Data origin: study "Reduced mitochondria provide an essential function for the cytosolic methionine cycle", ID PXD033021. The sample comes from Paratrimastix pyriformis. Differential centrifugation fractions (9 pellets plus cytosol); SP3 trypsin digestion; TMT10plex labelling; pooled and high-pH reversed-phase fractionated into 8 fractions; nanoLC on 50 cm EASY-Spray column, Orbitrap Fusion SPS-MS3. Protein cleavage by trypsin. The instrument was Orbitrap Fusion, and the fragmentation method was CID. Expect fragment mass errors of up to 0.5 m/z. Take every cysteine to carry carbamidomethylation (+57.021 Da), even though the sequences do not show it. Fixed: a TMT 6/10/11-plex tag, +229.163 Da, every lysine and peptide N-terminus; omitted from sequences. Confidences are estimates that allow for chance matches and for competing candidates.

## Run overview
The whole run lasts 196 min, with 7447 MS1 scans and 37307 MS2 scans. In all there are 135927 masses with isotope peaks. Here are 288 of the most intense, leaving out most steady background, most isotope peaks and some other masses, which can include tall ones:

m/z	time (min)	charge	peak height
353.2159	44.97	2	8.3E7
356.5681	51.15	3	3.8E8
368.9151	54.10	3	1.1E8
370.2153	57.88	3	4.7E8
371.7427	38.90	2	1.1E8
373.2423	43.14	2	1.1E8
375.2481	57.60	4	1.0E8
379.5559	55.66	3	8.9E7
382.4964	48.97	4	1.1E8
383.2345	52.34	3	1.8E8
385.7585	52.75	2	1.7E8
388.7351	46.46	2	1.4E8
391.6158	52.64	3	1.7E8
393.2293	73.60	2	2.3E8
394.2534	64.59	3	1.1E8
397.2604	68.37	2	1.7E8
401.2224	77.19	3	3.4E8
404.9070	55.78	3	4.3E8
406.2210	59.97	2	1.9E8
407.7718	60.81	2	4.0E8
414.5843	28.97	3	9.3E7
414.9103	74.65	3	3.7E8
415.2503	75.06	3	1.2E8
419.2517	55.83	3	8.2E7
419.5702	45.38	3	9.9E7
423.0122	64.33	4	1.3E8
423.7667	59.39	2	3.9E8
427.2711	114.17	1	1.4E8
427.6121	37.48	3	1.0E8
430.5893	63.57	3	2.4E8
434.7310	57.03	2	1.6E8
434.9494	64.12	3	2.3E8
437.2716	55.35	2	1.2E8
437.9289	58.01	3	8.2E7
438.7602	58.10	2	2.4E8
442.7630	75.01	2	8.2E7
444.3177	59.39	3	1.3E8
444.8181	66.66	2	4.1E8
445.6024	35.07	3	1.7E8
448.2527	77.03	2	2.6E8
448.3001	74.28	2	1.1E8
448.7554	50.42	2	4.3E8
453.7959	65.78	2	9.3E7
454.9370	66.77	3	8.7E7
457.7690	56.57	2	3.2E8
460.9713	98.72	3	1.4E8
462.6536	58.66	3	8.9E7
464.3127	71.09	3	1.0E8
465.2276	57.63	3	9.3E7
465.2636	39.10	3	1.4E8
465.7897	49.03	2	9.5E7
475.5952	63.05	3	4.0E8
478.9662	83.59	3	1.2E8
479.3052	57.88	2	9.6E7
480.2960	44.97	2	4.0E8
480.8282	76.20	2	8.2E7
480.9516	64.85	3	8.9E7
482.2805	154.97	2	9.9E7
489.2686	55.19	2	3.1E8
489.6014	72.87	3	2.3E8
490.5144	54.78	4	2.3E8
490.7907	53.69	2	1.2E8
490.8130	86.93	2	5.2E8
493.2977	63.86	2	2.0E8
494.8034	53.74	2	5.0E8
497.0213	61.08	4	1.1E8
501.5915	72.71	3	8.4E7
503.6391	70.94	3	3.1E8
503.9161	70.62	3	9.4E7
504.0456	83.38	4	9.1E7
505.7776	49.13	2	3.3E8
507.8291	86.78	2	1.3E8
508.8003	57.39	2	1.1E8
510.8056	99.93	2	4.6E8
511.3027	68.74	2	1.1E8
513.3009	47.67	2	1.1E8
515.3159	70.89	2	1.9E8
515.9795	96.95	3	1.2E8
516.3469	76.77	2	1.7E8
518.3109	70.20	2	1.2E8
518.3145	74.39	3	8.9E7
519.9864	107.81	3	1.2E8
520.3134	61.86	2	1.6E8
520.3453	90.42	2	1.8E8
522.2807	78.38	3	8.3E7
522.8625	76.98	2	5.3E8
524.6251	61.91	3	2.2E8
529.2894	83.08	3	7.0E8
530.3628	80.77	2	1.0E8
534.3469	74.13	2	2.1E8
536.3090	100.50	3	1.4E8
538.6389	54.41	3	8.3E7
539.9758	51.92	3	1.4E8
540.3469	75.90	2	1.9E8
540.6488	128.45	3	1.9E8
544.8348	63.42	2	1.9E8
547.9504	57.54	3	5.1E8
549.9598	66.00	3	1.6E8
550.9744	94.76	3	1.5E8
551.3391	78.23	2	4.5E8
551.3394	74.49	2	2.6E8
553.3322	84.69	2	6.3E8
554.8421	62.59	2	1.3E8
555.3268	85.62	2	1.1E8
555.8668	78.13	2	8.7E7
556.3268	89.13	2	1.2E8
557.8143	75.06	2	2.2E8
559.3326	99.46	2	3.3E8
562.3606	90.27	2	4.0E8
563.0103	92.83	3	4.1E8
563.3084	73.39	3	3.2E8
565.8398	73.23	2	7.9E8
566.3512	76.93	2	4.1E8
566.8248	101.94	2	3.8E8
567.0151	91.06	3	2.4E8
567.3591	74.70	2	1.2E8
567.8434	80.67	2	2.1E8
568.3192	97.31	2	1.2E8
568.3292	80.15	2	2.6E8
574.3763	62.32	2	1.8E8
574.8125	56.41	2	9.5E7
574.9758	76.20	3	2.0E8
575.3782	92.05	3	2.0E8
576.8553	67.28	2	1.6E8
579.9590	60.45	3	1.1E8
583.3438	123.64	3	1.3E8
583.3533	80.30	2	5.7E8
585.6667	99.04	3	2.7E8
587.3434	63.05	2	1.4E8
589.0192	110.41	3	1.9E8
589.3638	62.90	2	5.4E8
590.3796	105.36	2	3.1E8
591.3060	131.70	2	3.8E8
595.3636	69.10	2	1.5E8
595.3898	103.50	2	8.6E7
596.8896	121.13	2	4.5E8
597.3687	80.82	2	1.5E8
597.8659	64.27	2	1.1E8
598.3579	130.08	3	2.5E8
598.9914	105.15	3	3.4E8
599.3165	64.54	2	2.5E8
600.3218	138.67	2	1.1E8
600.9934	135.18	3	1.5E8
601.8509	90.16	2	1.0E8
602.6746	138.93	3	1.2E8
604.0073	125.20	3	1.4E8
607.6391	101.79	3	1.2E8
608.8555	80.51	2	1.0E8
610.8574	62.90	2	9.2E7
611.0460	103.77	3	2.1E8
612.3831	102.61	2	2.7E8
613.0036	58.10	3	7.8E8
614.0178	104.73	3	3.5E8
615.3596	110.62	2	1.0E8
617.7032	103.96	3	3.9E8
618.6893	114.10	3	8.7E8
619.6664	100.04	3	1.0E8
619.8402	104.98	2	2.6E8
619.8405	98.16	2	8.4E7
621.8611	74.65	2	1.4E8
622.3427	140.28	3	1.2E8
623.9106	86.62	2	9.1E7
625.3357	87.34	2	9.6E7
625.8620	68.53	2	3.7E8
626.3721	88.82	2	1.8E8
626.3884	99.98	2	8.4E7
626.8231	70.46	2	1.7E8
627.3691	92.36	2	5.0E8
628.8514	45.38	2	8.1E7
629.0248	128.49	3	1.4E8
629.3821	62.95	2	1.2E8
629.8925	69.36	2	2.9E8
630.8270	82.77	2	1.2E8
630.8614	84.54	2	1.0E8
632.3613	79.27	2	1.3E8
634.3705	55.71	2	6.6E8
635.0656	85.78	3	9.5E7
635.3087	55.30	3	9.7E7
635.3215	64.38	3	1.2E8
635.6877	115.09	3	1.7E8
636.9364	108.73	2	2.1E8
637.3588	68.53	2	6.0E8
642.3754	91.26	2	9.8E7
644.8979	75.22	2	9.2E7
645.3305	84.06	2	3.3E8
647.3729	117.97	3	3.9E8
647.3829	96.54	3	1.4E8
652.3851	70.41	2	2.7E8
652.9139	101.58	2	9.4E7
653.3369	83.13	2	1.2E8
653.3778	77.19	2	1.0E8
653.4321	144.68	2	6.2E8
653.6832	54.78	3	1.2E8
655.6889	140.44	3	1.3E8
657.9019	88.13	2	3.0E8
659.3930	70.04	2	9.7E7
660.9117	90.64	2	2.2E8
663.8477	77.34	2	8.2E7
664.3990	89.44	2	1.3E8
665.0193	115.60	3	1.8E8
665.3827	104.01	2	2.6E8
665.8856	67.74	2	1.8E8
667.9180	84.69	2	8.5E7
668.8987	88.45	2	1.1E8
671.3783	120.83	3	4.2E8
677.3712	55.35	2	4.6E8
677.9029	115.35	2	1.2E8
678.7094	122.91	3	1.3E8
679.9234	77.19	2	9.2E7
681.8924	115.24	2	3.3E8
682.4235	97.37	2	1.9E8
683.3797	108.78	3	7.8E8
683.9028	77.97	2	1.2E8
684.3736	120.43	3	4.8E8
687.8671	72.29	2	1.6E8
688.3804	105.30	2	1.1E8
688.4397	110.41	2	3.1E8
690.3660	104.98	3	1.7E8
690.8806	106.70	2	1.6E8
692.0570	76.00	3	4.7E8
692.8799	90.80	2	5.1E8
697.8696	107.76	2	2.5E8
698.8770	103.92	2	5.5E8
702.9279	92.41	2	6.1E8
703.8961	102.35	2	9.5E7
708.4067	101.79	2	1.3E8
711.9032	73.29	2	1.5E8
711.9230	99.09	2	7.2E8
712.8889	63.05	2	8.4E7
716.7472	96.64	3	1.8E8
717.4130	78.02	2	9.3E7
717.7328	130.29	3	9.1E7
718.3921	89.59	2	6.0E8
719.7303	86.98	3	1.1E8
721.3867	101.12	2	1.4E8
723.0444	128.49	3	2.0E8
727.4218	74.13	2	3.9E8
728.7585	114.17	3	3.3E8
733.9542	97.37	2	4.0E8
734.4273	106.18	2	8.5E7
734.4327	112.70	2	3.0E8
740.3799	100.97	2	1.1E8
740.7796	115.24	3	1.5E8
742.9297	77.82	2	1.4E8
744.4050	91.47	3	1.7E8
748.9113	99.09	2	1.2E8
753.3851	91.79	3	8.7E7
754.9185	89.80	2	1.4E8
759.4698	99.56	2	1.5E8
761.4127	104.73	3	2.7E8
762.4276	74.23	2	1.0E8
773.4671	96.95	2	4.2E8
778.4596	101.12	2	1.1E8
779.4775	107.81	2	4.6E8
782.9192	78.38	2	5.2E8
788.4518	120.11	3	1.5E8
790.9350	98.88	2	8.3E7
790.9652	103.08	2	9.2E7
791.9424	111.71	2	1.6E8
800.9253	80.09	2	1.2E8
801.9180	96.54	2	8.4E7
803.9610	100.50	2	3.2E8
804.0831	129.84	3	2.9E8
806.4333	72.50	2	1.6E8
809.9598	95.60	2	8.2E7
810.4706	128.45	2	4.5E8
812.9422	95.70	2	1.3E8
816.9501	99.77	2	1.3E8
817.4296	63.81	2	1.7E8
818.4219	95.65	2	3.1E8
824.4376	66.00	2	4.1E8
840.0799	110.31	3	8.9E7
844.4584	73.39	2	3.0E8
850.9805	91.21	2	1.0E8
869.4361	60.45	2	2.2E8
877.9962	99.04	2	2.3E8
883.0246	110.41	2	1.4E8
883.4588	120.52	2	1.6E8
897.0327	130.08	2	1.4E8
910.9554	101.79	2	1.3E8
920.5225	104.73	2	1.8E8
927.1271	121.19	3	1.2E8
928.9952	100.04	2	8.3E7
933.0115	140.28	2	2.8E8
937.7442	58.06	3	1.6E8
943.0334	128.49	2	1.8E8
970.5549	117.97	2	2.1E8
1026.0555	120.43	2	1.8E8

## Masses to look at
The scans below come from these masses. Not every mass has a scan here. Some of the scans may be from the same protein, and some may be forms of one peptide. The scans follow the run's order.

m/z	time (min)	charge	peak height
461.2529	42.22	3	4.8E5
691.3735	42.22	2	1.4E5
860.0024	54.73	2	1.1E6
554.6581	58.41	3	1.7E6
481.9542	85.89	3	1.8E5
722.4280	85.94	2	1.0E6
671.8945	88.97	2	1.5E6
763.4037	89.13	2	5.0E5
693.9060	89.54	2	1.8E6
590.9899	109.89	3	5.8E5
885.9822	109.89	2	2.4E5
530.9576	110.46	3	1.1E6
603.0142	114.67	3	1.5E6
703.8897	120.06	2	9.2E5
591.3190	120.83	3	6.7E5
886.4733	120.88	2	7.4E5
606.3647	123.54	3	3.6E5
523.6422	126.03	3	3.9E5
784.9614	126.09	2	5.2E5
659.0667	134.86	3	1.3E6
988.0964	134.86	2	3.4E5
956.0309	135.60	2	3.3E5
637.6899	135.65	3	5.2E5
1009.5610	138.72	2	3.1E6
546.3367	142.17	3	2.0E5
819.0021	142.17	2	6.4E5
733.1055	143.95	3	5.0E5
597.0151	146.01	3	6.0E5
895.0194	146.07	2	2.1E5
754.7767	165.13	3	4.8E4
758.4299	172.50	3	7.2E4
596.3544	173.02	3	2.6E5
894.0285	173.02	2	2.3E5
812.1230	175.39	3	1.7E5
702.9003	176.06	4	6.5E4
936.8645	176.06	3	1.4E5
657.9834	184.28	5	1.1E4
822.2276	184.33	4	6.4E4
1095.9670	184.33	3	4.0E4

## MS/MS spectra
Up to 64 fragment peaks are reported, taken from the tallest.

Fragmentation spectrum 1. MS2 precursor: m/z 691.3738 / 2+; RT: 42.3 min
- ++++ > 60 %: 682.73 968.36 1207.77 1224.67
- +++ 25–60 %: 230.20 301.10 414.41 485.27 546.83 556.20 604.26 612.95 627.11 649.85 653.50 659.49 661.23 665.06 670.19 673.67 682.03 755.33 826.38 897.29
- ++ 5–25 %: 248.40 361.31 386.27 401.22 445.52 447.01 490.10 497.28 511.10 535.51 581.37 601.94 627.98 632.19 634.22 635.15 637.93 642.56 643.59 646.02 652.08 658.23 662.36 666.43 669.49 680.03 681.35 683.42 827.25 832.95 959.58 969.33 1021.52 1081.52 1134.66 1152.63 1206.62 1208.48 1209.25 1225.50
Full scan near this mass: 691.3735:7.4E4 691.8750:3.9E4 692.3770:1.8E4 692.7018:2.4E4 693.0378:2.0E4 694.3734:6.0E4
Likeliest peptide: ALAAAQHEADR (confidence 0.99)
Peak labels:
| m/z | ion |
|---|---|
| 361.31 | y3 |
| 490.10 | y4 |
| 627.11 | y5 |
| 826.38 | y7 |
| 897.29 | y8 |
| 968.36 | y9 |
| 1081.52 | y10 |
| 301.10 | b1 |
| 414.41 | b2 |
| 485.27 | b3 |
| 556.20 | b4 |
| 1021.52 | b8 |
| 546.83 | b9^2 |
| 1207.77 | b10 |
| 604.26 | b10^2 |
| 386.27 | a2 |
| 755.33 | y6 or b6 |
| 682.03 | p-H2O^2 |
| 827.25 | y7 isotope |
| 969.33 | y9 isotope |

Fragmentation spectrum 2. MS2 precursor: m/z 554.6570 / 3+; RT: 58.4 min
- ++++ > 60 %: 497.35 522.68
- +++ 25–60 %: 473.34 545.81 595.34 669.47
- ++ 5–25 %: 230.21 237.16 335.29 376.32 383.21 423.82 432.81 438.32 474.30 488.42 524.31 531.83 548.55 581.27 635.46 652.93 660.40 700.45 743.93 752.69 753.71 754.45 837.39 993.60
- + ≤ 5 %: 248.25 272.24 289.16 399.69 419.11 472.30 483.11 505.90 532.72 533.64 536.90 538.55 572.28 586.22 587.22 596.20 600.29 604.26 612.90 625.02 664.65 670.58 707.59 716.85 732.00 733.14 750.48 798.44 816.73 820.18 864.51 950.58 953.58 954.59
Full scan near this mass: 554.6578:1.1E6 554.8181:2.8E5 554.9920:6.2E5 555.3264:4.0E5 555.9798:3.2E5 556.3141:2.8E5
Likeliest peptide: AHPETVEPVPK (confidence 0.90)
Peak labels:
| m/z | ion |
|---|---|
| 376.32 | y1 |
| 473.34 | y2 |
| 669.47 | y4 |
| 335.29 | y4^2 |
| 798.44 | y5 |
| 612.90 | y9^2 |
| 438.32 | b2 |
| 383.21 | b5^2 |
| 864.51 | b6 |
| 432.81 | b6^2 |
| 993.60 | b7 |
| 497.35 | b7^2 |
| 545.81 | b8^2 |
| 595.34 | b9^2 |
| 423.82 | b6-H2O^2 |
| 474.30 | y2 isotope |
| 670.58 | y4 isotope |

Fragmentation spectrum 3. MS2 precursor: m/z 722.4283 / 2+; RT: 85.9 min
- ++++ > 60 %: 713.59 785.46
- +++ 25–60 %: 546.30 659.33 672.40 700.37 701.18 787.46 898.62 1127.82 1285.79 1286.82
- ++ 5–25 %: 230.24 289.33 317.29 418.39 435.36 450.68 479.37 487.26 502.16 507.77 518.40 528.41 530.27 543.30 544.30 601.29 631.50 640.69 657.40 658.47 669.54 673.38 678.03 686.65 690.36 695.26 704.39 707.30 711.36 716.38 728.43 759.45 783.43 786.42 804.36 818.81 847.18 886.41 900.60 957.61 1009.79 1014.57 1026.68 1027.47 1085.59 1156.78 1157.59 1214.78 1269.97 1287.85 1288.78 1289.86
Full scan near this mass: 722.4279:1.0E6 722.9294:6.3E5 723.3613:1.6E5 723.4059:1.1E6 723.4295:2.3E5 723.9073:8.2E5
Likeliest peptide: STQIGALGGAALR (confidence 0.99)
Peak labels:
| m/z | ion |
|---|---|
| 487.26 | y5 |
| 544.30 | y6 |
| 657.40 | y7 |
| 728.43 | y8 |
| 785.46 | y9 |
| 898.62 | y10 |
| 1026.68 | y11 |
| 1127.82 | y12 |
| 317.29 | b1 |
| 418.39 | b2 |
| 546.30 | b3 |
| 659.33 | b4 |
| 716.38 | b5 |
| 787.46 | b6 |
| 900.60 | b7 |
| 957.61 | b8 |
| 1014.57 | b9 |
| 1085.59 | b10 |
| 1156.78 | b11 |
| 1269.97 | b12 |
| 711.36 | y8-NH3 |
| 1009.79 | y11-NH3 |
| 528.41 | b3-H2O |
| 289.33 | a1 |
| 518.40 | a3 |
| 631.50 | a4 |
| 759.45 | a6 |
| 713.59 | p-H2O^2 |
| 658.47 | y7 isotope |
| 786.42 | y9 isotope |
| 1157.59 | b11 isotope |

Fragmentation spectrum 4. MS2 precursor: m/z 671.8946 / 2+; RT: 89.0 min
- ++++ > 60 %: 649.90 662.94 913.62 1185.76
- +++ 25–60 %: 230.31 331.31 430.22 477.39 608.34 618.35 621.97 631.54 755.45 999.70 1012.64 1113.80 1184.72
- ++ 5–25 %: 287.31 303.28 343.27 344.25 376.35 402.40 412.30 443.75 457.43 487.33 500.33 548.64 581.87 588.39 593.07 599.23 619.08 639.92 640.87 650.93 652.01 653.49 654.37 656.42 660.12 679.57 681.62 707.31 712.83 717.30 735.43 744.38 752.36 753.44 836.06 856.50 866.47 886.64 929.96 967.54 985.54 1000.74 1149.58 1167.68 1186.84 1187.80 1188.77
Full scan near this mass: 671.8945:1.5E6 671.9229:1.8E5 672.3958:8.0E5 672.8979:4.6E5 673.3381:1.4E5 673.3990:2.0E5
Likeliest peptide: TVGTFMTK (confidence 0.98)
Peak labels:
| m/z | ion |
|---|---|
| 376.35 | y1 |
| 477.39 | y2 |
| 608.34 | y3 |
| 755.45 | y4 |
| 856.50 | y5 |
| 913.62 | y6 |
| 457.43 | y6^2 |
| 1012.64 | y7 |
| 331.31 | b1 |
| 430.22 | b2 |
| 487.33 | b3 |
| 588.39 | b4 |
| 735.43 | b5 |
| 866.47 | b6 |
| 967.54 | b7 |
| 412.30 | b2-H2O |
| 717.30 | b5-H2O |
| 303.28 | a1 |
| 402.40 | a2 |
| 662.94 | p-H2O^2 |

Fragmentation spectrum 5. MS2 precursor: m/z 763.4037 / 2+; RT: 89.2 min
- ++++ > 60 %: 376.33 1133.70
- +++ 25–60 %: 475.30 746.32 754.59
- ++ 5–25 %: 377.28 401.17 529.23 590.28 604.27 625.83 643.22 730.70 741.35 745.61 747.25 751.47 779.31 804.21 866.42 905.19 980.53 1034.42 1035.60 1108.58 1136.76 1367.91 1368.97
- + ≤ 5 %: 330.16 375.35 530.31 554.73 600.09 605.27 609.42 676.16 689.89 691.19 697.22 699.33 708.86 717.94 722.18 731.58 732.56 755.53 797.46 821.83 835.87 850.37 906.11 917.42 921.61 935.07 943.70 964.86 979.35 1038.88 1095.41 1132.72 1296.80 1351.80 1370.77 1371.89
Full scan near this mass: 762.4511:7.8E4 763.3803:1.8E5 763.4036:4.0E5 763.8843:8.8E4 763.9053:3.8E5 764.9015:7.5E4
Likeliest peptide: CTNAAGLSTVFR (confidence 0.90)
Peak labels:
| m/z | ion |
|---|---|
| 609.42 | y5 |
| 779.31 | y7 |
| 850.37 | y8 |
| 921.61 | y9 |
| 676.16 | b4 |
| 804.21 | b6 |
| 917.42 | b7 |
| 1351.80 | b11 |
| 754.59 | p-H2O^2 |

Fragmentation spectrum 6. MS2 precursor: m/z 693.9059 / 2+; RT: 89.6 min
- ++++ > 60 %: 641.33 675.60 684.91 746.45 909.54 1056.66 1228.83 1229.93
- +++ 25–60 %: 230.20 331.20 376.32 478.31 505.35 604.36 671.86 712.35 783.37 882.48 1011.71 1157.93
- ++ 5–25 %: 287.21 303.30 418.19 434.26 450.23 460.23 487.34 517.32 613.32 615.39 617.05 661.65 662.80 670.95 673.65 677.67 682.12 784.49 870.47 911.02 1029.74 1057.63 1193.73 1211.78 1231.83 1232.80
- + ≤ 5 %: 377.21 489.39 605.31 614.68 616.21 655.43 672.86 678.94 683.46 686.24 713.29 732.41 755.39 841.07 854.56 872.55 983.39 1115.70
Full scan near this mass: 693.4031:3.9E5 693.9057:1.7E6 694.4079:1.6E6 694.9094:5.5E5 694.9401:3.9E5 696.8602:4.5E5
Likeliest peptide: TFYAAVEK (confidence 0.99)
Peak labels:
| m/z | ion |
|---|---|
| 376.32 | y1 |
| 505.35 | y2 |
| 604.36 | y3 |
| 675.60 | y4 |
| 746.45 | y5 |
| 909.54 | y6 |
| 1056.66 | y7 |
| 331.20 | b1 |
| 478.31 | b2 |
| 641.33 | b3 |
| 712.35 | b4 |
| 783.37 | b5 |
| 882.48 | b6 |
| 487.34 | y2-H2O |
| 460.23 | b2-H2O |
| 303.30 | a1 |
| 450.23 | a2 |
| 613.32 | a3 |
| 755.39 | a5 |
| 854.56 | a6 |
| 684.91 | p-H2O^2 |
| 377.21 | y1 isotope |
| 605.31 | y3 isotope |
| 713.29 | b4 isotope |
| 784.49 | b5 isotope |
| 1057.63 | y7 isotope |

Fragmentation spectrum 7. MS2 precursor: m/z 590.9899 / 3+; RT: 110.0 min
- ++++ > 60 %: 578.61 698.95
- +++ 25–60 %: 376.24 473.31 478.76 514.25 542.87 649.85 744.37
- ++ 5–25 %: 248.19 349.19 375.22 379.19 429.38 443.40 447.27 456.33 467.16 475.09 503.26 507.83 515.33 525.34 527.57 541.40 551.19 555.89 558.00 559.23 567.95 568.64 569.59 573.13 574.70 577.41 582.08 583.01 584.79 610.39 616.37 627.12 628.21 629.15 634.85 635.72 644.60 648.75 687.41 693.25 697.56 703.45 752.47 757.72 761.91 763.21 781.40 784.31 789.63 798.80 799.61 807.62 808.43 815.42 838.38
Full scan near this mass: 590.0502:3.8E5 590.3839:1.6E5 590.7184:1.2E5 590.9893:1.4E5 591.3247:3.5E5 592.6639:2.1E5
Likeliest peptide: VGELEQAAGALQEAR (confidence 0.99)
Peak labels:
| m/z | ion |
|---|---|
| 375.22 | y3 |
| 503.26 | y4 |
| 616.37 | y5 |
| 687.41 | y6 |
| 744.37 | y7 |
| 815.42 | y8 |
| 507.83 | y10^2 |
| 693.25 | y13^2 |
| 478.76 | b7^2 |
| 514.25 | b8^2 |
| 542.87 | b9^2 |
| 578.61 | b10^2 |
| 634.85 | b11^2 |
| 698.95 | b12^2 |
| 610.39 | b4-H2O |

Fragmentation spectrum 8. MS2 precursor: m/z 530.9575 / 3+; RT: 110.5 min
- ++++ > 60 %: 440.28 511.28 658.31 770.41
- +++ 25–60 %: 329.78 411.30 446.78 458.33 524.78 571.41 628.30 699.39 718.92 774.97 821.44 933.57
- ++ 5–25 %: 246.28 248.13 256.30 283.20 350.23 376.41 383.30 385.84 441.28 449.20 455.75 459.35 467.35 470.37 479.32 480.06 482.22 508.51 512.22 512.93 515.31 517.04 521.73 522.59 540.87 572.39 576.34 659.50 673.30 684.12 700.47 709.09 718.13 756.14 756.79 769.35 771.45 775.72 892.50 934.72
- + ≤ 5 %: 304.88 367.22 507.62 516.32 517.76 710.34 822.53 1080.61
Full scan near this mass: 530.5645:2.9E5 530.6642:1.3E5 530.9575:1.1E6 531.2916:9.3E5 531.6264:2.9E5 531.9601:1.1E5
Likeliest peptide: GLDLAAYFAGHAR (confidence 0.99)
Peak labels:
| m/z | ion |
|---|---|
| 246.28 | y2 |
| 383.30 | y3 |
| 440.28 | y4 |
| 511.28 | y5 |
| 256.30 | y5^2 |
| 658.31 | y6 |
| 329.78 | y6^2 |
| 821.44 | y7 |
| 411.30 | y7^2 |
| 892.50 | y8 |
| 446.78 | y8^2 |
| 482.22 | y9^2 |
| 515.31 | b3 |
| 628.30 | b4 |
| 699.39 | b5 |
| 350.23 | b5^2 |
| 770.41 | b6 |
| 385.84 | b6^2 |
| 933.57 | b7 |
| 467.35 | b7^2 |
| 1080.61 | b8 |
| 540.87 | b8^2 |
| 576.34 | b9^2 |
| 673.30 | b11^2 |
| 709.09 | b12^2 |
| 458.33 | b7-H2O^2 |
| 441.28 | y4 isotope |
| 512.22 | y5 isotope |
| 516.32 | b3 isotope |
| 659.50 | y6 isotope |
| 700.47 | b5 isotope |
| 771.45 | b6 isotope |
| 822.53 | y7 isotope |
| 934.72 | b7 isotope |

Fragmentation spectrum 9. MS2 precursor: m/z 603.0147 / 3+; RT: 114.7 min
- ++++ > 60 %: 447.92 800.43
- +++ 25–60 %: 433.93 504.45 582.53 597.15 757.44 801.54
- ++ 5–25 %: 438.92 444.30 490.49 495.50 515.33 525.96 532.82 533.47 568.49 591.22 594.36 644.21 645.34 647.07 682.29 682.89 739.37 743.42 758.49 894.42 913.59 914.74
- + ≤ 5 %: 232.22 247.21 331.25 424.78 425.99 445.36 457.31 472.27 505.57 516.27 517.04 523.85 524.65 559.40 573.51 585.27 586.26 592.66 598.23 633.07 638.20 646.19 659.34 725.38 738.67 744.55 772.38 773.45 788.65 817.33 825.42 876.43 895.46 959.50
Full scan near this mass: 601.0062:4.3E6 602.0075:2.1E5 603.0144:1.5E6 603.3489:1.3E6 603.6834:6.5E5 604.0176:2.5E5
Likeliest peptide: ELLGDHLGVEALVGR (confidence 0.99)
Peak labels:
| m/z | ion |
|---|---|
| 515.33 | y5 |
| 644.21 | y6 |
| 743.42 | y7 |
| 800.43 | y8 |
| 913.59 | y9 |
| 525.96 | y10^2 |
| 472.27 | b2 |
| 585.27 | b3 |
| 757.44 | b5 |
| 894.42 | b6 |
| 447.92 | b6^2 |
| 504.45 | b7^2 |
| 532.82 | b8^2 |
| 582.53 | b9^2 |
| 647.07 | b10^2 |
| 682.29 | b11^2 |
| 788.65 | b13^2 |
| 659.34 | y13-H2O^2 |
| 523.85 | b8-H2O^2 |
| 597.15 | p-H2O^3 |
| 516.27 | y5 isotope |
| 586.26 | b3 isotope |
| 645.34 | y6 isotope |
| 744.55 | y7 isotope |
| 758.49 | b5 isotope |
| 801.54 | y8 isotope |
| 895.46 | b6 isotope |
| 914.74 | y9 isotope |

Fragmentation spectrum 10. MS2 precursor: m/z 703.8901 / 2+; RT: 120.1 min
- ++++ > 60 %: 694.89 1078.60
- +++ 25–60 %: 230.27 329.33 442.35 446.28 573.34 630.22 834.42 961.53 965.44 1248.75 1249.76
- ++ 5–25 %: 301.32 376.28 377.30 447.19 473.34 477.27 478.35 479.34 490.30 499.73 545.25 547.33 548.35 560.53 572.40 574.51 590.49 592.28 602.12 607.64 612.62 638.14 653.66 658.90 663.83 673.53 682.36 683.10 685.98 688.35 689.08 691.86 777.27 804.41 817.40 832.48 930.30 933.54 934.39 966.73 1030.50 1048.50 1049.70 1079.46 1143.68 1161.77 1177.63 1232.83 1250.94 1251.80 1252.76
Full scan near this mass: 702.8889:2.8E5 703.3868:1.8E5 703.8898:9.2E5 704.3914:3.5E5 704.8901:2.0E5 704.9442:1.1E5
Likeliest peptide: VLMGAMESLAR (confidence 0.99)
Peak labels:
| m/z | ion |
|---|---|
| 446.28 | y4 |
| 777.27 | y7 |
| 834.42 | y8 |
| 965.44 | y9 |
| 1078.60 | y10 |
| 329.33 | b1 |
| 442.35 | b2 |
| 573.34 | b3 |
| 630.22 | b4 |
| 832.48 | b6 |
| 961.53 | b7 |
| 1048.50 | b8 |
| 1161.77 | b9 |
| 688.35 | y6-H2O |
| 817.40 | y8-NH3 |
| 1030.50 | b8-H2O |
| 1143.68 | b9-H2O |
| 301.32 | a1 |
| 545.25 | a3 |
| 804.41 | a6 |
| 933.54 | a7 |
| 694.89 | p-H2O^2 |
| 447.19 | y4 isotope |
| 574.51 | b3 isotope |
| 1079.46 | y10 isotope |

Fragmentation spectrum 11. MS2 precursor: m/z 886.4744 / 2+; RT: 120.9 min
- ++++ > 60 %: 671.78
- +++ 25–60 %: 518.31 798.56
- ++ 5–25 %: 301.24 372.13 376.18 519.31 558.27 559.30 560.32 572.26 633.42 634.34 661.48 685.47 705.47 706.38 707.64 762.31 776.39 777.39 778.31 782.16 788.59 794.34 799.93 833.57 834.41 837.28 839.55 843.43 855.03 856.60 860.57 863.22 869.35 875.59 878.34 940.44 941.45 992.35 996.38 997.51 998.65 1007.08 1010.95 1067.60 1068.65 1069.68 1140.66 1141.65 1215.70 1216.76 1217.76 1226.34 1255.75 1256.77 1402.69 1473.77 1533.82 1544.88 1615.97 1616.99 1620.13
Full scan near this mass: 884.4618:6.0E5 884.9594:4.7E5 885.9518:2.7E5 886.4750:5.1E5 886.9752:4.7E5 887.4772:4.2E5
Likeliest peptide: AAWFAYAEDAAK (confidence 0.99)
Peak labels:
| m/z | ion |
|---|---|
| 376.18 | y1 |
| 518.31 | y3 |
| 633.42 | y4 |
| 762.31 | y5 |
| 996.38 | y7 |
| 1067.60 | y8 |
| 301.24 | b1 |
| 372.13 | b2 |
| 558.27 | b3 |
| 776.39 | b5 |
| 992.35 | b7-H2O |

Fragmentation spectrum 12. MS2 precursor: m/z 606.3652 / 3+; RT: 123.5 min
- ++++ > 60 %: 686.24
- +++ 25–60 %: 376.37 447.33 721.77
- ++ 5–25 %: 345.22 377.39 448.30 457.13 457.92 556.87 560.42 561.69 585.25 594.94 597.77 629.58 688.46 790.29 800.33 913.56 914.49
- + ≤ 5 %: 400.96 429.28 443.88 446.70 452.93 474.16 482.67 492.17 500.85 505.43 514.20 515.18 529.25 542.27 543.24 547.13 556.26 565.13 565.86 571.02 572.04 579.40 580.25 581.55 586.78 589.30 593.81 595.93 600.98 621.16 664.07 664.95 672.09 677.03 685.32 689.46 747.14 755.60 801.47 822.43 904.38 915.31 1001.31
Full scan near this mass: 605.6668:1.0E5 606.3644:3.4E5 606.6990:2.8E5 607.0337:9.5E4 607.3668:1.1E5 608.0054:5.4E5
Likeliest peptide: EALSGLISEQLAK (confidence 0.99)
Peak labels:
| m/z | ion |
|---|---|
| 376.37 | y1 |
| 447.33 | y2 |
| 560.42 | y3 |
| 688.46 | y4 |
| 913.56 | b7 |
| 629.58 | b10^2 |
| 686.24 | b11^2 |
| 721.77 | b12^2 |
| 429.28 | y2-H2O |
| 585.25 | y9-H2O^2 |
| 377.39 | y1 isotope |
| 448.30 | y2 isotope |
| 689.46 | y4 isotope |
| 914.49 | b7 isotope |

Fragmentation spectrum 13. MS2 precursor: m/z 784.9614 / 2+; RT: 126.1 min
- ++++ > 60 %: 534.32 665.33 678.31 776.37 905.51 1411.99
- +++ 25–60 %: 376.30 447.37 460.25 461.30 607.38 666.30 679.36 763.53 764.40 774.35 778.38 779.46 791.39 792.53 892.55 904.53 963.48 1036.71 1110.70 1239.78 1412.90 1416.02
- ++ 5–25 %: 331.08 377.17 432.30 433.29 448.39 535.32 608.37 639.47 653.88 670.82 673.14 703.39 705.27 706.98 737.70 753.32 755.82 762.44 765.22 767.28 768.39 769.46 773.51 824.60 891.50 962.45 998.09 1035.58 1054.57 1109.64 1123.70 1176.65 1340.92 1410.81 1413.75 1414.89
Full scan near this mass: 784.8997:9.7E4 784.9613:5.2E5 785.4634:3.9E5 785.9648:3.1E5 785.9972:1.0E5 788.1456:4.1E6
Likeliest peptide: TEFALLMSAK (confidence 0.99)
Peak labels:
| m/z | ion |
|---|---|
| 376.30 | y1 |
| 447.37 | y2 |
| 534.32 | y3 |
| 665.33 | y4 |
| 778.38 | y5 |
| 891.50 | y6 |
| 962.45 | y7 |
| 1109.64 | y8 |
| 331.08 | b1 |
| 460.25 | b2 |
| 607.38 | b3 |
| 678.31 | b4 |
| 791.39 | b5 |
| 904.53 | b6 |
| 1035.58 | b7 |
| 773.51 | b5-H2O |
| 432.30 | a2 |
| 776.37 | p-H2O^2 |
| 448.39 | y2 isotope |
| 535.32 | y3 isotope |
| 608.37 | b3 isotope |
| 666.30 | y4 isotope |

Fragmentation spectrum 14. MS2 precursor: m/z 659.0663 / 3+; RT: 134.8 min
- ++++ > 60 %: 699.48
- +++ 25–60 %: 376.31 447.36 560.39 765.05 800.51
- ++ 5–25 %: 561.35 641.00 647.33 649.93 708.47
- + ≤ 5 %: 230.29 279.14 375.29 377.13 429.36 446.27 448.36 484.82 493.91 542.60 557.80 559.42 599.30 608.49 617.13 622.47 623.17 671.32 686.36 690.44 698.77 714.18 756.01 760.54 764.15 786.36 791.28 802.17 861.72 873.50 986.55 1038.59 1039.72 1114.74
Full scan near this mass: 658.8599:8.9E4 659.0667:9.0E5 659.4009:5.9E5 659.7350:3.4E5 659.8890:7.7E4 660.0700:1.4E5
Likeliest peptide: SQLLDSLQTTVLAK (confidence 0.99)
Peak labels:
| m/z | ion |
|---|---|
| 376.31 | y1 |
| 447.36 | y2 |
| 560.39 | y3 |
| 760.54 | y5 |
| 608.49 | b9^2 |
| 708.47 | b11^2 |
| 765.05 | b12^2 |
| 800.51 | b13^2 |
| 484.82 | b7-H2O^2 |
| 599.30 | b9-H2O^2 |
| 649.93 | b10-H2O^2 |
| 699.48 | b11-H2O^2 |
| 756.01 | b12-H2O^2 |
| 377.13 | y1 isotope |
| 448.36 | y2 isotope |
| 561.35 | y3 isotope |

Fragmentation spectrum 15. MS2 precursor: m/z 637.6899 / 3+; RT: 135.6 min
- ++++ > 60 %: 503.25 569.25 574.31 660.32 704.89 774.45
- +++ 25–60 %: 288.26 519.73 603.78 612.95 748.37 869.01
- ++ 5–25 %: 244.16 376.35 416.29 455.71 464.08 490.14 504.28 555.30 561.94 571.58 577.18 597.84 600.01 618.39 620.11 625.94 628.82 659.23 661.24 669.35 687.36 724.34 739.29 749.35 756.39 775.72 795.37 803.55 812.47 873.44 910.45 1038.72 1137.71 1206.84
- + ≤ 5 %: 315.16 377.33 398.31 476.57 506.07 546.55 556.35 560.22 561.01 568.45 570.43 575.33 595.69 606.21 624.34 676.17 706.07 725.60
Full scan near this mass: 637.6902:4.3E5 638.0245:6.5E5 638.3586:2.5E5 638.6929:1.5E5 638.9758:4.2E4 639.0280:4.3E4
Likeliest peptide: LYAFADQVSLASQLR (confidence 0.99)
Peak labels:
| m/z | ion |
|---|---|
| 288.26 | y2 |
| 416.29 | y3 |
| 503.25 | y4 |
| 574.31 | y5 |
| 687.36 | y6 |
| 774.45 | y7 |
| 873.44 | y8 |
| 724.34 | b4 |
| 795.37 | b5 |
| 910.45 | b6 |
| 455.71 | b6^2 |
| 1038.72 | b7 |
| 519.73 | b7^2 |
| 1137.71 | b8 |
| 569.25 | b8^2 |
| 612.95 | b9^2 |
| 704.89 | b11^2 |
| 748.37 | b12^2 |
| 812.47 | b13^2 |
| 869.01 | b14^2 |
| 756.39 | y7-H2O |
| 603.78 | b9-H2O^2 |
| 660.32 | b10-H2O^2 |
| 803.55 | b13-H2O^2 |
| 315.16 | a1 |
| 669.35 | b10^2 or y6-H2O |
| 504.28 | y4 isotope |
| 575.33 | y5 isotope |

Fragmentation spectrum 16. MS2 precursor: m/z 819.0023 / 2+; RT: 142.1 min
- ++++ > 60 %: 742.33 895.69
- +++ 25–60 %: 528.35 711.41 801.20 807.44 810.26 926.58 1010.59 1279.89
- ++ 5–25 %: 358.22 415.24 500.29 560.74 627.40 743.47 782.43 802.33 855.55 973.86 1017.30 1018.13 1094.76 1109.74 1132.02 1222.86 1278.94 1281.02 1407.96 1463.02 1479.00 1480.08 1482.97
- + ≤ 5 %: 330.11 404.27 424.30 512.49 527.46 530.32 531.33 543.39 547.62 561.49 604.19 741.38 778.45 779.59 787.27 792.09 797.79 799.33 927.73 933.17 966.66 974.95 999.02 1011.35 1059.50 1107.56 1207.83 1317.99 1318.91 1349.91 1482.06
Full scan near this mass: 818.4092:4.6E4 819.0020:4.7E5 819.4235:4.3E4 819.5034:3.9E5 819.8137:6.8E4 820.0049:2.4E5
Likeliest peptide: QGLVDLAPALAALR (confidence 0.99)
Peak labels:
| m/z | ion |
|---|---|
| 543.39 | y5 |
| 711.41 | y7 |
| 782.43 | y8 |
| 895.69 | y9 |
| 1010.59 | y10 |
| 1109.74 | y11 |
| 1222.86 | y12 |
| 1279.89 | y13 |
| 358.22 | b1 |
| 415.24 | b2 |
| 528.35 | b3 |
| 627.40 | b4 |
| 742.33 | b5 |
| 855.55 | b6 |
| 926.58 | b7 |
| 1094.76 | b9 |
| 1207.83 | b10 |
| 1278.94 | b11 |
| 1349.91 | b12 |
| 1463.02 | b13 |
| 330.11 | a1 |
| 500.29 | a3 |
| 810.26 | p-H2O^2 |
| 743.47 | b5 isotope |
| 927.73 | b7 isotope |
| 1281.02 | y13 isotope |

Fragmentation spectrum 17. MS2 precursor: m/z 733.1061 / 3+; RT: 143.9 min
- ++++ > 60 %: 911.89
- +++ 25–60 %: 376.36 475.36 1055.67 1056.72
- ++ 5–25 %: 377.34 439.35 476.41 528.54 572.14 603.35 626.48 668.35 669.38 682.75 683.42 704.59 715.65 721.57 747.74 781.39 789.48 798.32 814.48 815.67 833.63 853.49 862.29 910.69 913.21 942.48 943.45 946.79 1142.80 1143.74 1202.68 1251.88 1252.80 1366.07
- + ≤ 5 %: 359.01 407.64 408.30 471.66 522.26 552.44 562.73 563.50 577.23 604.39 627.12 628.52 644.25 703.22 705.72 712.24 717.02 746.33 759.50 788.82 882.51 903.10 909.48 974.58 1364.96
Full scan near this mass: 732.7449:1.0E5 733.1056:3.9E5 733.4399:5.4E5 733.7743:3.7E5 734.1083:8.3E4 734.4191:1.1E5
Likeliest peptide: EWVAVQLPVIETQVK (confidence 0.99)
Peak labels:
| m/z | ion |
|---|---|
| 376.36 | y1 |
| 475.36 | y2 |
| 603.35 | y3 |
| 704.59 | y4 |
| 833.63 | y5 |
| 946.79 | y6 |
| 1142.80 | y8 |
| 572.14 | y8^2 |
| 628.52 | y9^2 |
| 715.65 | b4 |
| 814.48 | b5 |
| 942.48 | b6 |
| 1055.67 | b7 |
| 528.54 | b7^2 |
| 1251.88 | b9 |
| 1364.96 | b10 |
| 747.74 | b11^2 |
| 798.32 | b12^2 |
| 862.29 | b13^2 |
| 911.89 | b14^2 |
| 626.48 | b9^2 or b3-H2O |
| 377.34 | y1 isotope |
| 476.41 | y2 isotope |
| 604.39 | y3 isotope |
| 705.72 | y4 isotope |
| 815.67 | b5 isotope |
| 1143.74 | y8 isotope |

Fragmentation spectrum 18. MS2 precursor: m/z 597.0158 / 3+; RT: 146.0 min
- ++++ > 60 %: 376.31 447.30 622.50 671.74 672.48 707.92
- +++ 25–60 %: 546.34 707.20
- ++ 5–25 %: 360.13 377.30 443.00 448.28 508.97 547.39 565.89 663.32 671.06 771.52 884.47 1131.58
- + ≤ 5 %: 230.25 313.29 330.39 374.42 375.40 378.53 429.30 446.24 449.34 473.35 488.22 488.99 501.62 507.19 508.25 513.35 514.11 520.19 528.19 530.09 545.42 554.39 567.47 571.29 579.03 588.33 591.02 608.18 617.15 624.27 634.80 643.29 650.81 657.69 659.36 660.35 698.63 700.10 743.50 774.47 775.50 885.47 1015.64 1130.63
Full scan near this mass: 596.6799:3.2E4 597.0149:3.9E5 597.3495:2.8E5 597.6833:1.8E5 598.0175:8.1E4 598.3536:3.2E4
Likeliest peptide: NGIEGALMDLVAK (confidence 0.99)
Peak labels:
| m/z | ion |
|---|---|
| 376.31 | y1 |
| 447.30 | y2 |
| 546.34 | y3 |
| 659.36 | y4 |
| 330.39 | y4^2 |
| 774.47 | y5 |
| 771.52 | b6 |
| 884.47 | b7 |
| 443.00 | b7^2 |
| 508.25 | b8^2 |
| 1130.63 | b9 |
| 565.89 | b9^2 |
| 622.50 | b10^2 |
| 671.74 | b11^2 |
| 707.20 | b12^2 |
| 429.30 | y2-H2O |
| 377.30 | y1 isotope |
| 448.28 | y2 isotope |
| 547.39 | y3 isotope |
| 660.35 | y4 isotope |
| 775.50 | y5 isotope |
| 885.47 | b7 isotope |

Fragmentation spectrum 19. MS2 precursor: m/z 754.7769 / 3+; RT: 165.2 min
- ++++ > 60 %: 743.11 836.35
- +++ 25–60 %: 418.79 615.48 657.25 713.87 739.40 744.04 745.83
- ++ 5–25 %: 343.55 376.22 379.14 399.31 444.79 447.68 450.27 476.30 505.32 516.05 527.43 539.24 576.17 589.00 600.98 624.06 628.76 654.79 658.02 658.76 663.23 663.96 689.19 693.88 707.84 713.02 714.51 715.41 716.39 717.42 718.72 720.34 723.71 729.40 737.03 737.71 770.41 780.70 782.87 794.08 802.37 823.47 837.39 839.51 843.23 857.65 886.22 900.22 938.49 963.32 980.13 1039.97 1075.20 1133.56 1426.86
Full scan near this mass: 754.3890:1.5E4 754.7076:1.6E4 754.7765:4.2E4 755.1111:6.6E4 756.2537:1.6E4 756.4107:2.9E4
Likeliest peptide: LLQAFPVSDLLPYAEK (confidence 0.99)
Peak labels:
| m/z | ion |
|---|---|
| 376.22 | y1 |
| 505.32 | y2 |
| 739.40 | y4 |
| 836.35 | y5 |
| 418.79 | y5^2 |
| 600.98 | b9^2 |
| 657.25 | b10^2 |
| 1426.86 | b11 |
| 713.87 | b11^2 |
| 837.39 | y5 isotope |

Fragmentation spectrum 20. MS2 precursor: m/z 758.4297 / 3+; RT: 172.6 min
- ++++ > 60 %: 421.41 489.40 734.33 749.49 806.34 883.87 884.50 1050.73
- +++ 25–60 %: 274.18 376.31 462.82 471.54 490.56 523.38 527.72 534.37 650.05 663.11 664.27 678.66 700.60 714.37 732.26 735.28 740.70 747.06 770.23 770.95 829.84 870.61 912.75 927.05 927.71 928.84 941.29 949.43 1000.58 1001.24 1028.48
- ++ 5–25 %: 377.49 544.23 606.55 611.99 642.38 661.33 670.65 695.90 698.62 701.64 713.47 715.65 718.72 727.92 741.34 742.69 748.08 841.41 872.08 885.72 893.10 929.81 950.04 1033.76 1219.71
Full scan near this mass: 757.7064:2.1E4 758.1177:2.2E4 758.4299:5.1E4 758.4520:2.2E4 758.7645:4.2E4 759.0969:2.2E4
Likeliest peptide: QSVAVNLIDADALAEIFVR (confidence 0.99)
Peak labels:
| m/z | ion |
|---|---|
| 274.18 | y2 |
| 421.41 | y3 |
| 534.37 | y4 |
| 663.11 | y5 |
| 734.33 | y6 |
| 1219.71 | y11 |
| 829.84 | y15^2 |
| 544.23 | b3 |
| 714.37 | b5 |
| 678.66 | b11^2 |
| 770.23 | b13^2 |
| 806.34 | b14^2 |
| 870.61 | b15^2 |
| 927.05 | b16^2 |
| 1000.58 | b17^2 |
| 611.99 | b10-H2O^2 |
| 735.28 | y6 isotope |

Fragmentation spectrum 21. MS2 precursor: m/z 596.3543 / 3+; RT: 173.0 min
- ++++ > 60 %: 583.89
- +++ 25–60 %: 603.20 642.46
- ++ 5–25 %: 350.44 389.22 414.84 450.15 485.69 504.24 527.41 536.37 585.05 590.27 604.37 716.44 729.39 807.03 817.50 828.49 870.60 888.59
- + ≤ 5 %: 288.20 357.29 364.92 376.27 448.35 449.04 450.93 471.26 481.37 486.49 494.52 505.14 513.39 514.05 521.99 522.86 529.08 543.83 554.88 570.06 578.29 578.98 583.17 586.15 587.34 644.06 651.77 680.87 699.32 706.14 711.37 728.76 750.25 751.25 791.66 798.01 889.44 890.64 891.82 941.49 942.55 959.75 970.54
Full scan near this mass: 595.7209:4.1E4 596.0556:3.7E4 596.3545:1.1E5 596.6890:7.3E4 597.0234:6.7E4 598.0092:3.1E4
Likeliest peptide: GILTDVAATLVDTLR (confidence 0.99)
Peak labels:
| m/z | ion |
|---|---|
| 288.20 | y2 |
| 389.22 | y3 |
| 504.24 | y4 |
| 603.20 | y5 |
| 716.44 | y6 |
| 817.50 | y7 |
| 888.59 | y8 |
| 513.39 | b3 |
| 729.39 | b5 |
| 828.49 | b6 |
| 414.84 | b6^2 |
| 450.15 | b7^2 |
| 970.54 | b8 |
| 485.69 | b8^2 |
| 536.37 | b9^2 |
| 642.46 | b11^2 |
| 807.03 | b14^2 |
| 527.41 | b9-H2O^2 |
| 583.89 | b10-H2O^2 |
| 590.27 | p-H2O^3 |
| 505.14 | y4 isotope |
| 604.37 | y5 isotope |
| 889.44 | y8 isotope |

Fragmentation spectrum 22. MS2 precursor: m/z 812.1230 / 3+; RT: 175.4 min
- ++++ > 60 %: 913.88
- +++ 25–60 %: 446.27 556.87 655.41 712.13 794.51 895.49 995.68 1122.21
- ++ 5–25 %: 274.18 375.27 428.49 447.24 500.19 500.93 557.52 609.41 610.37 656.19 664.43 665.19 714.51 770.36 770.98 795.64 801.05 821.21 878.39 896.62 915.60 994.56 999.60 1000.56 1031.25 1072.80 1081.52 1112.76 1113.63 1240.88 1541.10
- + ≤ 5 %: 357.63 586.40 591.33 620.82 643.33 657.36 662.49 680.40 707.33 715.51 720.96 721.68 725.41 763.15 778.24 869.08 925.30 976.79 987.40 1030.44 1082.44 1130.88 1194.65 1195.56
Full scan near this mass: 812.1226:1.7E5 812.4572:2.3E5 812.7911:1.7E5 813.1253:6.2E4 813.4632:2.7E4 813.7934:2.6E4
Likeliest peptide: LTAAGAVDALQSLVTNAYATVR (confidence 0.99)
Peak labels:
| m/z | ion |
|---|---|
| 274.18 | y2 |
| 375.27 | y3 |
| 446.27 | y4 |
| 609.41 | y5 |
| 680.40 | y6 |
| 794.51 | y7 |
| 895.49 | y8 |
| 994.56 | y9 |
| 1194.65 | y11 |
| 925.30 | y18^2 |
| 586.40 | b4 |
| 643.33 | b5 |
| 714.51 | b6 |
| 999.60 | b9 |
| 1112.76 | b10 |
| 556.87 | b10^2 |
| 1240.88 | b11 |
| 620.82 | b11^2 |
| 664.43 | b12^2 |
| 720.96 | b13^2 |
| 770.36 | b14^2 |
| 821.21 | b15^2 |
| 913.88 | b17^2 |
| 1081.52 | b20^2 |
| 1130.88 | b21^2 |
| 591.33 | y5-H2O |
| 655.41 | b12-H2O^2 |
| 712.13 | b13-H2O^2 |
| 869.08 | b16-H2O^2 |
| 447.24 | y4 isotope |
| 610.37 | y5 isotope |
| 715.51 | b6 isotope |
| 795.64 | y7 isotope |

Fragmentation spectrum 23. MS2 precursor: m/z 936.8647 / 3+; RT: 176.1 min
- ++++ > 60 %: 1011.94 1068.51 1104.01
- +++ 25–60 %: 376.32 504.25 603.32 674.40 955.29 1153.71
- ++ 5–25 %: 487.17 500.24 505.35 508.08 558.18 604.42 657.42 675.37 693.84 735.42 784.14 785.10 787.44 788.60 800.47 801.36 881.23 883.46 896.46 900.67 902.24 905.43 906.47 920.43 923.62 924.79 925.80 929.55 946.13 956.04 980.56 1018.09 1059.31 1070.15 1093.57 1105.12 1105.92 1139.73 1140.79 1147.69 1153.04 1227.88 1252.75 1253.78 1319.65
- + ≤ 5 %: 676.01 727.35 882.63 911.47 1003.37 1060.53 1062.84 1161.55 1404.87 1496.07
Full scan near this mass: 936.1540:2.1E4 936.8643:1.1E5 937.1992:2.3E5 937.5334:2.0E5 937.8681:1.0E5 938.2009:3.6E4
Likeliest peptide: NLDLDEPLLDQAQDVLLAVQK (confidence 0.99)
Peak labels:
| m/z | ion |
|---|---|
| 376.32 | y1 |
| 504.25 | y2 |
| 603.32 | y3 |
| 674.40 | y4 |
| 787.44 | y5 |
| 900.67 | y6 |
| 1062.84 | y17^2 |
| 800.47 | b5 |
| 929.55 | b6 |
| 1139.73 | b8 |
| 1252.75 | b9 |
| 784.14 | b12^2 |
| 905.43 | b14^2 |
| 955.29 | b15^2 |
| 1011.94 | b16^2 |
| 1068.51 | b17^2 |
| 1104.01 | b18^2 |
| 1153.04 | b19^2 |
| 882.63 | y6-H2O |
| 911.47 | b6-H2O |
| 896.46 | b14-H2O^2 |
| 946.13 | b15-H2O^2 |
| 1059.31 | b17-H2O^2 |
| 505.35 | y2 isotope |
| 604.42 | y3 isotope |
| 675.37 | y4 isotope |
| 788.60 | y5 isotope |
| 801.36 | b5 isotope |
| 1253.78 | b9 isotope |

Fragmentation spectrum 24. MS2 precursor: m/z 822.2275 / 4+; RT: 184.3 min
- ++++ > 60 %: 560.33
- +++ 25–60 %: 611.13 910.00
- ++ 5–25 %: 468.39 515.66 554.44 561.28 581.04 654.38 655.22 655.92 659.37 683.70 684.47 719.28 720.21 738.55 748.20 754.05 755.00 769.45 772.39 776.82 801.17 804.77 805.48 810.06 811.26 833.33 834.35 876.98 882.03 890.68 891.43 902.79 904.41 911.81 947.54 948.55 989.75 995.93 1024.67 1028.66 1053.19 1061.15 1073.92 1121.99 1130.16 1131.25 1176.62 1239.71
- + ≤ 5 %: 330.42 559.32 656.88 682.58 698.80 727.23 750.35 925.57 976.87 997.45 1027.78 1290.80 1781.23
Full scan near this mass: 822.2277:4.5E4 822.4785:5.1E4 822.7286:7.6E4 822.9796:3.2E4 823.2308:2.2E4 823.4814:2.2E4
Likeliest peptide: NGGLPDALASLAGANDLPLGVLPSALVPSK (confidence 0.90)
Peak labels:
| m/z | ion |
|---|---|
| 560.33 | y3 |
| 659.37 | y4 |
| 330.42 | y4^2 |
| 772.39 | y5 |
| 1027.78 | y8 |
| 1239.71 | y10 |
| 754.05 | y13^2 |
| 1024.67 | y19^2 |
| 834.35 | b16^2 |
| 890.68 | b17^2 |
| 1073.92 | b21^2 |
| 1130.16 | b22^2 |
| 561.28 | y3 isotope |

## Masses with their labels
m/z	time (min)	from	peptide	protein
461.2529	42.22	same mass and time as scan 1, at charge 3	ALAAAQHEADR	Kinesin family member 7 (A0ABQ8UW36)
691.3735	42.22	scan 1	ALAAAQHEADR	Kinesin family member 7 (A0ABQ8UW36)
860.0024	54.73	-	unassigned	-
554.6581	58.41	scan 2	AHPETVEPVPK	DNA double-strand break repair Rad50 ATPase (A0ABQ8UKV2)
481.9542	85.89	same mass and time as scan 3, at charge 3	STQIGALGGAALR	DNA double-strand break repair Rad50 ATPase (A0ABQ8UKV2)
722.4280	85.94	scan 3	STQIGALGGAALR	DNA double-strand break repair Rad50 ATPase (A0ABQ8UKV2)
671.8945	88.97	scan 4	TVGTFMTK	DNA double-strand break repair Rad50 ATPase (A0ABQ8UKV2)
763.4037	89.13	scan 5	CTNAAGLSTVFR	DNA double-strand break repair Rad50 ATPase (A0ABQ8UKV2)
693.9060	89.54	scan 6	TFYAAVEK	DNA double-strand break repair Rad50 ATPase (A0ABQ8UKV2)
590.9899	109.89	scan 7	VGELEQAAGALQEAR	Kinesin family member 7 (A0ABQ8UW36)
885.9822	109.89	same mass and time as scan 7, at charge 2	VGELEQAAGALQEAR	Kinesin family member 7 (A0ABQ8UW36)
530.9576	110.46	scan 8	GLDLAAYFAGHAR	DNA double-strand break repair Rad50 ATPase (A0ABQ8UKV2)
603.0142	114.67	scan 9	ELLGDHLGVEALVGR	DNA double-strand break repair Rad50 ATPase (A0ABQ8UKV2)
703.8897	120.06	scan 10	VLMGAMESLAR	DNA double-strand break repair Rad50 ATPase (A0ABQ8UKV2)
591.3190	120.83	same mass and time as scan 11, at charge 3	AAWFAYAEDAAK	DNA double-strand break repair Rad50 ATPase (A0ABQ8UKV2)
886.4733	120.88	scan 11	AAWFAYAEDAAK	DNA double-strand break repair Rad50 ATPase (A0ABQ8UKV2)
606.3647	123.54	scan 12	EALSGLISEQLAK	DNA double-strand break repair Rad50 ATPase (A0ABQ8UKV2)
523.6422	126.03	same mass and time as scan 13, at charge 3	TEFALLMSAK	DNA double-strand break repair Rad50 ATPase (A0ABQ8UKV2)
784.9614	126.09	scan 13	TEFALLMSAK	DNA double-strand break repair Rad50 ATPase (A0ABQ8UKV2)
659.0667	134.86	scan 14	SQLLDSLQTTVLAK	DNA double-strand break repair Rad50 ATPase (A0ABQ8UKV2)
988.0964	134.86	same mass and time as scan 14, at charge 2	SQLLDSLQTTVLAK	DNA double-strand break repair Rad50 ATPase (A0ABQ8UKV2)
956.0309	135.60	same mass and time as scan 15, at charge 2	LYAFADQVSLASQLR	DNA double-strand break repair Rad50 ATPase (A0ABQ8UKV2)
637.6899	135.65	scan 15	LYAFADQVSLASQLR	DNA double-strand break repair Rad50 ATPase (A0ABQ8UKV2)
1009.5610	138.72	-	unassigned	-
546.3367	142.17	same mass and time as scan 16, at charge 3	QGLVDLAPALAALR	DNA double-strand break repair Rad50 ATPase (A0ABQ8UKV2)
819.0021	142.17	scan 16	QGLVDLAPALAALR	DNA double-strand break repair Rad50 ATPase (A0ABQ8UKV2)
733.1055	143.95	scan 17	EWVAVQLPVIETQVK	DNA double-strand break repair Rad50 ATPase (A0ABQ8UKV2)
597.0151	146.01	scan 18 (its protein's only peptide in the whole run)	NGIEGALMDLVAK	Enolase superfamily member (A0ABQ8UQX0) (rests on one peptide)
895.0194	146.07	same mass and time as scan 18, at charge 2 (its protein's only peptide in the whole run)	NGIEGALMDLVAK	Enolase superfamily member (A0ABQ8UQX0) (rests on one peptide)
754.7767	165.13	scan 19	LLQAFPVSDLLPYAEK	DNA double-strand break repair Rad50 ATPase (A0ABQ8UKV2)
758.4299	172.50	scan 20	QSVAVNLIDADALAEIFVR	DNA double-strand break repair Rad50 ATPase (A0ABQ8UKV2)
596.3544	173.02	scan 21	GILTDVAATLVDTLR	DNA double-strand break repair Rad50 ATPase (A0ABQ8UKV2)
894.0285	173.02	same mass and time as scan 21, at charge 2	GILTDVAATLVDTLR	DNA double-strand break repair Rad50 ATPase (A0ABQ8UKV2)
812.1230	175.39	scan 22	LTAAGAVDALQSLVTNAYATVR	DNA double-strand break repair Rad50 ATPase (A0ABQ8UKV2)
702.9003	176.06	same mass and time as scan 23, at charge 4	NLDLDEPLLDQAQDVLLAVQK	DNA double-strand break repair Rad50 ATPase (A0ABQ8UKV2)
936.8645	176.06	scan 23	NLDLDEPLLDQAQDVLLAVQK	DNA double-strand break repair Rad50 ATPase (A0ABQ8UKV2)
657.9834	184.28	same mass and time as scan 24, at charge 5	NGGLPDALASLAGANDLPLGVLPSALVPSK	DNA double-strand break repair Rad50 ATPase (A0ABQ8UKV2)
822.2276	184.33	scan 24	NGGLPDALASLAGANDLPLGVLPSALVPSK	DNA double-strand break repair Rad50 ATPase (A0ABQ8UKV2)
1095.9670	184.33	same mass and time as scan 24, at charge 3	NGGLPDALASLAGANDLPLGVLPSALVPSK	DNA double-strand break repair Rad50 ATPase (A0ABQ8UKV2)

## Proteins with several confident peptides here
- Scans 1 and 7: 2 peptides of Kinesin family member 7 (PAPYR_1906, A0ABQ8UW36). These scans cover residues 1020-1030 and 1105-1119 of its 1451 residues.
- Scans 2, 3, 4, 5, 6, 8, 9, 10, 11, 12, 13, 14, 15, 16, 17, 19, 20, 21, 22, 23 and 24: 21 peptides of DNA double-strand break repair Rad50 ATPase (PAPYR_5885, A0ABQ8UKV2). These scans cover residues 1229-1239, 1358-1368, 1925-1932, 2161-2175, 2506-2518, 2540-2552, 3000-3014, 3090-3110, 3175-3193, 3237-3250, 3377-3388, 3420-3449, 3572-3586, 5239-5253, 5420-5441, 5829-5841, 5960-5975, 6006-6013, 10072-10083, 11873-11882 and 11991-12004 of its 12595 residues.